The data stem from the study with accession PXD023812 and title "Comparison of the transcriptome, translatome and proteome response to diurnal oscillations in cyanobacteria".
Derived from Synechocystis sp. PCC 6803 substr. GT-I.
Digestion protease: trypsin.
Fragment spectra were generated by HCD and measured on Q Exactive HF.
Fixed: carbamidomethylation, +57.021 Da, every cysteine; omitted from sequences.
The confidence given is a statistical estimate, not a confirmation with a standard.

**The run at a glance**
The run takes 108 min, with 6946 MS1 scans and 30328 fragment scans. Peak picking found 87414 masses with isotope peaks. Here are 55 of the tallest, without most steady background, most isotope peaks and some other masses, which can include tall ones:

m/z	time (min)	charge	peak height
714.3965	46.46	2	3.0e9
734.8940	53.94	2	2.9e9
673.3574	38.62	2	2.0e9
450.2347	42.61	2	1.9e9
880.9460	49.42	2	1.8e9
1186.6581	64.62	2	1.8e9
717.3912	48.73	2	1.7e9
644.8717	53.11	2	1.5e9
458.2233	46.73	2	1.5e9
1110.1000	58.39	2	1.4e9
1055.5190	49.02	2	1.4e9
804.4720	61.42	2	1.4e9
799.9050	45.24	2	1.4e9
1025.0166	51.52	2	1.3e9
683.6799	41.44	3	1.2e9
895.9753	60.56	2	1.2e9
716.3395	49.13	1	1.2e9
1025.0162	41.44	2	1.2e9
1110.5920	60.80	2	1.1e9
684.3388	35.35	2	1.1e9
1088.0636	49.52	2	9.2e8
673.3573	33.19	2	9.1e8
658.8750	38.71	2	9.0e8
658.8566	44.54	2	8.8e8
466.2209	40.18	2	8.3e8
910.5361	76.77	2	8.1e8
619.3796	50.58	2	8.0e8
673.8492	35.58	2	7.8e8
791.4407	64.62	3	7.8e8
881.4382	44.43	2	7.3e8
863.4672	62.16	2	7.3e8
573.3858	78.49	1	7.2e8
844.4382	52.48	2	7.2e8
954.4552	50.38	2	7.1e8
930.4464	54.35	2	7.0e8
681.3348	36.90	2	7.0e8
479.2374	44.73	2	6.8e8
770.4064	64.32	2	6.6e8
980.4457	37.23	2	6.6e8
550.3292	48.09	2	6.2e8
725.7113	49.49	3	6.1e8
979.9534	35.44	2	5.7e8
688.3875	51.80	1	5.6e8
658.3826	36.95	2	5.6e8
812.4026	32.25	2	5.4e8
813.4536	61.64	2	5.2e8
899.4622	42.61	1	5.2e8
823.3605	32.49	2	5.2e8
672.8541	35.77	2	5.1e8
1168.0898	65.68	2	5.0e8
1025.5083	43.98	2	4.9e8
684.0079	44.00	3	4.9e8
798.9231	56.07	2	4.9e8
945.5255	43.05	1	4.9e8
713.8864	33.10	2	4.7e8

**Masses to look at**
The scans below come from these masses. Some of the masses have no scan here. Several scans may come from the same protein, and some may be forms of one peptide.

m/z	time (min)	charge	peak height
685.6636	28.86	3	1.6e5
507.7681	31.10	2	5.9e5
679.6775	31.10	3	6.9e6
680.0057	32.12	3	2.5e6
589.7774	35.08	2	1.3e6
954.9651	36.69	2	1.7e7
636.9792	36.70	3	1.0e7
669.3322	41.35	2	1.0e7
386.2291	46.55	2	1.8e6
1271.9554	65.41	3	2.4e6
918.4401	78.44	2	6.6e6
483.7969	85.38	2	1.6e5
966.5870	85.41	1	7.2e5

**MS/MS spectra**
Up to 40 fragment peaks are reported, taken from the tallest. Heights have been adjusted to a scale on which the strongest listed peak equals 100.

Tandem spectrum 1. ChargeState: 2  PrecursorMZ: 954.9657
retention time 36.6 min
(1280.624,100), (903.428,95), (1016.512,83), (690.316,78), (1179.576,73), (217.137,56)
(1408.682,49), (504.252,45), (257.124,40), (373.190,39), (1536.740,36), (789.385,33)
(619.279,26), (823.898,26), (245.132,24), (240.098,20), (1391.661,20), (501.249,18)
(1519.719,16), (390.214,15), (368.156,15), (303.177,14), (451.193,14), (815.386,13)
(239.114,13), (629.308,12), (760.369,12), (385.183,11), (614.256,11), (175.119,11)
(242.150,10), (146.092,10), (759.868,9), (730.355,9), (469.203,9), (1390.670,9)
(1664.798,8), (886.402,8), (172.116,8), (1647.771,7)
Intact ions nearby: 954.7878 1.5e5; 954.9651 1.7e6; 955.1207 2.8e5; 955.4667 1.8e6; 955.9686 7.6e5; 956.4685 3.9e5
Peptide call: MIQQQTYLNVADNSGAR
Confidence: 0.99
Source protein: Large ribosomal subunit protein uL14 (rplN, P73310)
Fragment matches: 175.119 [y1] | 217.137 [a2] | 242.150 [int(IQ)] | 245.132 [b2] | 257.124 [int(QQ)] | 303.177 [y3] | 373.190 [b3] | 385.183 [int(QQQ)] | 390.214 [y4] | 501.249 [b4] | 504.252 [y5] | 619.279 [y6] | 629.308 [b5] | 690.316 [y7] | 730.355 [b6] | 759.868 [y14-H2O 2+] | 760.369 [y14-H2O 2+ isotope] | 789.385 [y8] | 823.898 [y15-H2O 2+] | 886.402 [y9-NH3] | 903.428 [y9] | 1016.512 [y10] | 1179.576 [y11] | 1280.624 [y12] | 1390.670 [y13-H2O] | 1391.661 [y13-NH3] | 1408.682 [y13] | 1519.719 [b13] | 1536.740 [y14] | 1647.771 [y15-NH3] | 1664.798 [y15]

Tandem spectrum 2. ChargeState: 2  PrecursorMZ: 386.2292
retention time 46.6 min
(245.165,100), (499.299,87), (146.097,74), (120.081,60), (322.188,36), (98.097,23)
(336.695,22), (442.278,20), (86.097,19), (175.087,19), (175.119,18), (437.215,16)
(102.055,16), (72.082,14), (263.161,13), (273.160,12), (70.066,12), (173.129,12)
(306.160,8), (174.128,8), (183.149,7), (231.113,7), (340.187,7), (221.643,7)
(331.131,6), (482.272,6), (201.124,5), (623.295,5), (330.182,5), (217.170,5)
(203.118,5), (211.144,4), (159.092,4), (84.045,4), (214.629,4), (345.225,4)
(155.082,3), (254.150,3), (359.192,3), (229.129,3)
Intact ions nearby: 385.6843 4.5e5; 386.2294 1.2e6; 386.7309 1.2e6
Peptide call: (+26.02)-VFGPVAR
Confidence: 0.75
Other contenders: something unlisted (prob. 0.25)
Source protein: Large ribosomal subunit protein uL14 (rplN, P73310), if the peptide is right
Fragment matches: 70.066 [Imm-P] | 72.082 [Imm-V] | 98.097 [a1] | 120.081 [Imm-F] | 155.082 [int(GP)] | 175.119 [y1] | 221.643 [y4 2+] | 229.129 [y2-NH3] | 245.165 [a2] | 254.150 [int(GPV)] | 273.160 [b2] | 330.182 [b3] | 345.225 [y3] | 442.278 [y4] | 482.272 [y5-NH3] | 499.299 [y5]

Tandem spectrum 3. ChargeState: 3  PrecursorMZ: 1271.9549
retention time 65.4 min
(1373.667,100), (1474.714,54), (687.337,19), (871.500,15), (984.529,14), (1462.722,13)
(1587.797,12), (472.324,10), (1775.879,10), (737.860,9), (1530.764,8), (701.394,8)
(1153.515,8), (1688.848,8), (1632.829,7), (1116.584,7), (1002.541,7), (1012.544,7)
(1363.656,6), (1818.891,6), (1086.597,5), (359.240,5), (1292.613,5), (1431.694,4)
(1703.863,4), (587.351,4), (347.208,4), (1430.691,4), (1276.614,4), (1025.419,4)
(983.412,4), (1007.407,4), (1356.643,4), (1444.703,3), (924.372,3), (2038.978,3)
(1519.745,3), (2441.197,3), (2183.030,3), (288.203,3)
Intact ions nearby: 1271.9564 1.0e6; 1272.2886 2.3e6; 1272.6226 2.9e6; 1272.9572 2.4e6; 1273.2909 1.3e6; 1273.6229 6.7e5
Peptide call: AVGFGDDDFTKPIVGIAN(+0.98)GYSTITPCNMGINDLALR
Confidence: 0.98
Source protein: Dihydroxy-acid dehydratase (ilvD, P74689)
Fragment matches: 288.203 [y2] | 359.240 [y3] | 472.324 [y4] | 587.351 [y5] | 687.337 [y12 2+] | 701.394 [y6] | 737.860 [y13 2+] | 871.500 [y8] | 924.372 [b9] | 984.529 [y9-H2O] | 1002.541 [y9] | 1007.407 [b10-H2O] | 1025.419 [b10] | 1116.584 [y10] | 1153.515 [b11] | 1276.614 [y11] | 1356.643 [y12-NH3] | 1363.656 [b13] | 1373.667 [y12] | 1444.703 [b14-H2O] | 1462.722 [b14] | 1474.714 [y13] | 1519.745 [b15] | 1587.797 [y14] | 1632.829 [b16] | 1688.848 [y15] | 1703.863 [b17] | 1775.879 [y16] | 1818.891 [b18] | 2038.978 [b20] | 2441.197 [b24]

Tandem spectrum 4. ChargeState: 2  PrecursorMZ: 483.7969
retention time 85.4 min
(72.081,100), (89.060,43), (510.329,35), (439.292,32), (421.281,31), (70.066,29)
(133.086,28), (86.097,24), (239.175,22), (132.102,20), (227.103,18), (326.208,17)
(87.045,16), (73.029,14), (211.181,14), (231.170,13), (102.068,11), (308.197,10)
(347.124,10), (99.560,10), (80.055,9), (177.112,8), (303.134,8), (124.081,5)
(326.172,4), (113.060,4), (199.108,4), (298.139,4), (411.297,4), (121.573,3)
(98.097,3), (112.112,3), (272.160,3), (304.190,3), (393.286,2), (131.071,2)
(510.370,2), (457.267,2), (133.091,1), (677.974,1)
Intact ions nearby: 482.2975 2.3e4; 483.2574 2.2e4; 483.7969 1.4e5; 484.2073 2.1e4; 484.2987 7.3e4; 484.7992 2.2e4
Peptide call: (+26.02)-IVSLAPEVL
Confidence: 0.90
Source protein: Large ribosomal subunit protein uL14 (rplN, P73310)
Fragment matches: 70.066 [Imm-P] | 72.081 [Imm-V] | 86.097 [Imm-L/I] | 112.112 [a1] | 132.102 [y1] | 199.108 [int(PE-CO)] | 211.181 [a2] | 227.103 [int(PE)] | 231.170 [y2] | 239.175 [b2] | 272.160 [int(SLA)] | 298.139 [int(APE)] | 308.197 [b3-H2O] | 326.172 [int(PEV)] | 326.208 [b3] | 411.297 [a4] | 421.281 [b4-H2O] | 439.292 [b4] | 457.267 [y4] | 510.329 [b5]

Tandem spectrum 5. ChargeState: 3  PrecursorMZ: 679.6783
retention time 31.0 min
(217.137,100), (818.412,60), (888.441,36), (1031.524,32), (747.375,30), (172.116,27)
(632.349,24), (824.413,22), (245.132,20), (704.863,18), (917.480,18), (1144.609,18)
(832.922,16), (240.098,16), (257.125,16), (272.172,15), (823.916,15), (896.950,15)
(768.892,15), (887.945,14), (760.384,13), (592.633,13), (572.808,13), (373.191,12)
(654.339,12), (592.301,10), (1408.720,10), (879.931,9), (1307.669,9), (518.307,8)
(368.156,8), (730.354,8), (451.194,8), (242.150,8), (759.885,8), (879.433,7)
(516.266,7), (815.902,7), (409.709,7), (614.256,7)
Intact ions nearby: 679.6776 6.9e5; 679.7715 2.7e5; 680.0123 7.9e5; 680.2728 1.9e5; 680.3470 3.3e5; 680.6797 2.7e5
Compared with scan 1, the neutral mass is about 128.10 Da heavier. Recurring here: scan 1's b2, b3 and b6. Shifted by that mass: scan 1's y4 to 518.307 (y5 here), y5 to 632.349 (y6 here), y6 to 747.375 (y7 here), y7 to 818.412 (y8 here), y8 to 917.480 (y9 here).
Peptide call: MIQQQTYLNVADNSGARK
Confidence: 0.99
Source protein: Large ribosomal subunit protein uL14 (rplN, P73310)
Fragment matches: 217.137 [a2] | 242.150 [int(IQ)] | 245.132 [b2] | 257.125 [int(QQ)] | 373.191 [b3] | 409.709 [y8 2+] | 516.266 [y10 2+] | 518.307 [y5] | 572.808 [y11 2+] | 632.349 [y6] | 654.339 [y12 2+] | 704.863 [y13 2+] | 730.354 [b6] | 747.375 [y7] | 759.885 [y14-H2O 2+] | 760.384 [y14-NH3 2+] | 768.892 [y14 2+] | 818.412 [y8] | 823.916 [y15-H2O 2+] | 824.413 [y15-NH3 2+] | 832.922 [y15 2+] | 887.945 [y16-H2O 2+] | 888.441 [y16-NH3 2+] | 896.950 [y16 2+] | 917.480 [y9] | 1031.524 [y10] | 1144.609 [y11] | 1307.669 [y12] | 1408.720 [y13]

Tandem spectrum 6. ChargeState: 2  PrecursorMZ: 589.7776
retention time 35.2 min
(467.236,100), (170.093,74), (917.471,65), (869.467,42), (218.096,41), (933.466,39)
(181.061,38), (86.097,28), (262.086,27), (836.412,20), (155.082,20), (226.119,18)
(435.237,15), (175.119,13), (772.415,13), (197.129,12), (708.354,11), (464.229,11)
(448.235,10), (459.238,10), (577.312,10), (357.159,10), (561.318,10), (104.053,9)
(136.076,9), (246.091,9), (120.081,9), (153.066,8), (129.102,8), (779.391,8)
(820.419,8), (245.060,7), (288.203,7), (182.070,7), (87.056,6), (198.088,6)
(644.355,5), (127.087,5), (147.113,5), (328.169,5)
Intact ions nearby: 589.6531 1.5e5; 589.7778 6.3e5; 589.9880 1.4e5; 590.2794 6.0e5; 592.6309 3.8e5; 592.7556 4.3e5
Peptide call: NMPGAM(+15.99)IAMAR
Confidence: 0.55
Other contenders: NMPGAMIAM(+15.99)AR (prob. 0.40)
Source protein: Dihydroxy-acid dehydratase (ilvD, P74689)
Fragment matches for the leading candidate: 86.097 [Imm-L/I] | 87.056 [a1] | 104.053 [Imm-M] | 127.087 [int(PG-CO)] | 155.082 [int(PG)] | 175.119 [y1] | 218.096 [a2] | 226.119 [int(PGA)] | 246.091 [b2] | 357.159 [int(MPGA)] | 435.237 [y9-CH4SO 2+] | 448.235 [y4] | 467.236 [y9 2+] | 561.318 [y5] | 644.355 [y6-CH4SO] | 708.354 [y6] | 772.415 [y8-CH4SO] | 779.391 [y7] | 836.412 [y8] | 869.467 [y9-CH4SO] | 933.466 [y9]

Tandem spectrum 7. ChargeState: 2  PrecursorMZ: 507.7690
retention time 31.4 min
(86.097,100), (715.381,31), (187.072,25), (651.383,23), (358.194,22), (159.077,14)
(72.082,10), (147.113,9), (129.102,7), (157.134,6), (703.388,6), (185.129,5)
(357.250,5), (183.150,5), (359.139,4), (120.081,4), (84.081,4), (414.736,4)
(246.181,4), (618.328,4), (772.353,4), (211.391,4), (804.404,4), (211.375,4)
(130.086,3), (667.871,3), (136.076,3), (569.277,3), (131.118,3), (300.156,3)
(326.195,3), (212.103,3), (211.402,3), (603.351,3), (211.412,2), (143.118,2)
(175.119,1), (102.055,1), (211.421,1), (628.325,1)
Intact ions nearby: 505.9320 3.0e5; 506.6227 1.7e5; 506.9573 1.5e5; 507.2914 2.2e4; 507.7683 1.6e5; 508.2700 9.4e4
Peptide call: DALPNM(+15.99)PIK
Confidence: 0.99
Source protein: Large ribosomal subunit protein uL14 (rplN, P73310)
Fragment matches: 84.081 [Imm-K-NH3] | 86.097 [Imm-L/I] | 129.102 [y1-H2O] | 130.086 [y1-NH3] | 147.113 [y1] | 157.134 [int(AL-CO)] | 159.077 [a2] | 185.129 [int(AL)] | 187.072 [b2] | 212.103 [int(PN)] | 300.156 [b3] | 326.195 [y6-CH4SO 2+] | 357.250 [y3] | 358.194 [y6 2+] | 359.139 [int(PNM(+15.99))] | 414.736 [y7 2+] | 569.277 [int(PNM(+15.99)PI)] | 618.328 [y5] | 651.383 [y6-CH4SO] | 715.381 [y6]

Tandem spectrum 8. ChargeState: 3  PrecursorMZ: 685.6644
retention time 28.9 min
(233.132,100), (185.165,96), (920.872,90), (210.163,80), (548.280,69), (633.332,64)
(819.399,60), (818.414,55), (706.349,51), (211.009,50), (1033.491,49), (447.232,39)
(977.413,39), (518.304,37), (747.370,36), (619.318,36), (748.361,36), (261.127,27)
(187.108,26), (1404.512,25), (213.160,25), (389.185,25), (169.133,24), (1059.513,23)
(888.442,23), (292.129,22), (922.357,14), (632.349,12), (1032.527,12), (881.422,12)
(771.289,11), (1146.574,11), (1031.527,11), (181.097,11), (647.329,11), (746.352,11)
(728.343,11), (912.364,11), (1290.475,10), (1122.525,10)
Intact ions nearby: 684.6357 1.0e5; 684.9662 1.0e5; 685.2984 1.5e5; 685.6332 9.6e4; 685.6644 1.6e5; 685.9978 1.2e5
Peptide call: M(+15.99)IQQQTYLN(+0.98)VADN(+0.98)SGARK
Confidence: 0.95
Source protein: Large ribosomal subunit protein uL14 (rplN, P73310)
Fragment matches: 233.132 [a2] | 261.127 [b2] | 389.185 [b3] | 518.304 [y5] | 633.332 [y6] | 728.343 [b6-H2O] | 746.352 [b6] | 748.361 [y7] | 819.399 [y8] | 1033.491 [y10] | 1146.574 [y11]

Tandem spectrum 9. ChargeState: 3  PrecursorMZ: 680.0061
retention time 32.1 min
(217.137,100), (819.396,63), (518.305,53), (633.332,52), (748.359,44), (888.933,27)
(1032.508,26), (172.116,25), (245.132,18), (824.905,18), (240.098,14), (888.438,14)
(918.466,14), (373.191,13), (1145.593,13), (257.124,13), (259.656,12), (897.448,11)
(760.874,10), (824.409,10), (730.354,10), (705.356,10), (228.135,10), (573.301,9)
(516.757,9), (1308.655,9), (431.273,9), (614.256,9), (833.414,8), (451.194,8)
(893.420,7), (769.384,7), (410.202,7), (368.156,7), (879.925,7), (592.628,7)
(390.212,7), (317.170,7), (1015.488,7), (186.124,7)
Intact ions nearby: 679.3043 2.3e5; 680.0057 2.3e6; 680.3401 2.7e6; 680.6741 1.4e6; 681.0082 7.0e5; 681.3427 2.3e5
Compared with scan 5, the neutral mass is about 0.98 Da heavier. Recurring here: scan 5's b2, b3, b6 and y5. Shifted by that mass, divided by the ion's charge: scan 5's y6 to 633.332, y7 to 748.359, y8 to 819.396, y8 2+ to 410.202, y9 to 918.466.
Peptide call: MIQQQTYLNVADN(+0.98)SGARK
Confidence: 0.99
Source protein: Large ribosomal subunit protein uL14 (rplN, P73310)
Fragment matches: 217.137 [a2] | 228.135 [int(LN)] | 245.132 [b2] | 257.124 [int(QQ)] | 259.656 [y5 2+] | 317.170 [y6 2+] | 373.191 [b3] | 410.202 [y8 2+] | 431.273 [y4] | 516.757 [y10 2+] | 518.305 [y5] | 573.301 [y11 2+] | 633.332 [y6] | 705.356 [y13 2+] | 730.354 [b6] | 748.359 [y7] | 760.874 [y14-NH3 2+] | 769.384 [y14 2+] | 819.396 [y8] | 824.409 [y15-H2O 2+] | 824.905 [y15-NH3 2+] | 833.414 [y15 2+] | 888.438 [y16-H2O 2+] | 888.933 [y16-NH3 2+] | 893.420 [b7] | 897.448 [y16 2+] | 918.466 [y9] | 1015.488 [y10-NH3] | 1032.508 [y10] | 1145.593 [y11] | 1308.655 [y12]

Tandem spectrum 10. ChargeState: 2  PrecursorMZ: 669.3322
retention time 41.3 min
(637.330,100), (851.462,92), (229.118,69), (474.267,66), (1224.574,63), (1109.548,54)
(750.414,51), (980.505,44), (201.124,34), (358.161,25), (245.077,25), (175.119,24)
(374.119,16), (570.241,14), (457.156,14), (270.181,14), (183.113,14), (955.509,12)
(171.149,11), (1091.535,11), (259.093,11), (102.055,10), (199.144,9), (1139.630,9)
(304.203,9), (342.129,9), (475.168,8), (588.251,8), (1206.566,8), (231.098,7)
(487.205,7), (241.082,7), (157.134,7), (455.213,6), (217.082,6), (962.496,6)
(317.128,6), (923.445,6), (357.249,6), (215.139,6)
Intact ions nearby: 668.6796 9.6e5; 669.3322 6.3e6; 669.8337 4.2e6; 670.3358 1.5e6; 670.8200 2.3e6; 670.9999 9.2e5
Peptide call: IDEETLYGIER
Confidence: 0.99
Source protein: Dihydroxy-acid dehydratase (ilvD, P74689)
Fragment matches: 102.055 [Imm-E] | 175.119 [y1] | 201.124 [a2] | 215.139 [int(TL)] | 217.082 [int(DE-CO)] | 229.118 [b2] | 231.098 [int(ET)] | 241.082 [int(EE-H2O)] | 245.077 [int(DE)] | 259.093 [int(EE)] | 358.161 [b3] | 374.119 [int(DEE)] | 474.267 [y4] | 475.168 [int(DEET)] | 487.205 [b4] | 570.241 [b5-H2O] | 588.251 [b5] | 637.330 [y5] | 750.414 [y6] | 851.462 [y7] | 962.496 [y8-H2O] | 980.505 [y8] | 1091.535 [y9-H2O] | 1109.548 [y9] | 1206.566 [y10-H2O] | 1224.574 [y10]

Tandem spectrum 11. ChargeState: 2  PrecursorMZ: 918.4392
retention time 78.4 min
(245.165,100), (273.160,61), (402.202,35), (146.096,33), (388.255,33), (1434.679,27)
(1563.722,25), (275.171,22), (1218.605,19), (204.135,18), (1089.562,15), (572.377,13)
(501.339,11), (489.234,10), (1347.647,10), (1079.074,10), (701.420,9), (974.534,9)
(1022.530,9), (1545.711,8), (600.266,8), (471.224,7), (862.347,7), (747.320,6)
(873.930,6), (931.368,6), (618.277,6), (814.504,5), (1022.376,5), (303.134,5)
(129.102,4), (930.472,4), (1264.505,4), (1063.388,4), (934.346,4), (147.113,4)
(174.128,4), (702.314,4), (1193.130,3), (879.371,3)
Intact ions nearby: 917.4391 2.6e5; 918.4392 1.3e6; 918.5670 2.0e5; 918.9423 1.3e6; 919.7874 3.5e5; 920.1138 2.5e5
Peptide call: (+26.02)-VFESEEDCLEAILAGK
Confidence: 0.65
Other contenders: something unlisted (prob. 0.35)
Source protein: Dihydroxy-acid dehydratase (ilvD, P74689), if the peptide is right
Fragment matches: 129.102 [y1-H2O] | 147.113 [y1] | 204.135 [y2] | 245.165 [a2] | 273.160 [b2] | 275.171 [y3] | 388.255 [y4] | 402.202 [b3] | 471.224 [b4-H2O] | 489.234 [b4] | 501.339 [y5] | 572.377 [y6] | 600.266 [b5-H2O] | 618.277 [b5] | 701.420 [y7] | 747.320 [b6] | 814.504 [y8] | 862.347 [b7] | 974.534 [y9] | 1022.376 [b8] | 1089.562 [y10] | 1218.605 [y11] | 1264.505 [b10] | 1347.647 [y12] | 1434.679 [y13] | 1545.711 [y14-H2O] | 1563.722 [y14]

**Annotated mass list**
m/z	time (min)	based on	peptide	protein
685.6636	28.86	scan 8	M(+15.99)IQQQTYLN(+0.98)VADN(+0.98)SGARK	rplN
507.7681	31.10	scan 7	DALPNM(+15.99)PIK	rplN
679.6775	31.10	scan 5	MIQQQTYLNVADNSGARK	rplN
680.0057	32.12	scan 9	MIQQQTYLNVADN(+0.98)SGARK	rplN
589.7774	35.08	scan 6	NMPGAM(+15.99)IAMAR (site uncertain)	ilvD
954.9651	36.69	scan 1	MIQQQTYLNVADNSGAR	rplN
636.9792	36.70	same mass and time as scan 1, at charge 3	MIQQQTYLNVADNSGAR	rplN
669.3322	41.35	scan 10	IDEETLYGIER	ilvD
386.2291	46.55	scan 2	(+26.02)-VFGPVAR (uncertain)	rplN, if the peptide is right
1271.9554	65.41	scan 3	AVGFGDDDFTKPIVGIAN(+0.98)GYSTITPCNMGINDLALR	ilvD
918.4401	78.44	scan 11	(+26.02)-VFESEEDCLEAILAGK (uncertain)	ilvD, if the peptide is right
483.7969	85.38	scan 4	(+26.02)-IVSLAPEVL	rplN
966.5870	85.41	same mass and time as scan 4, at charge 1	(+26.02)-IVSLAPEVL	rplN

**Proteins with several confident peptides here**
- Scans 1, 4, 5, 7, 8 and 9: 4 peptides of Large ribosomal subunit protein uL14 (rplN, P73310). These scans cover residues 1-18, 45-53 and 114-122 of its 122 residues. Scan 2 may belong here too.
- Scans 3, 6 and 10: 3 peptides of Dihydroxy-acid dehydratase (ilvD, P74689). These scans cover residues 25-60, 126-136 and 176-186 of its 561 residues. Scan 11 may belong here too.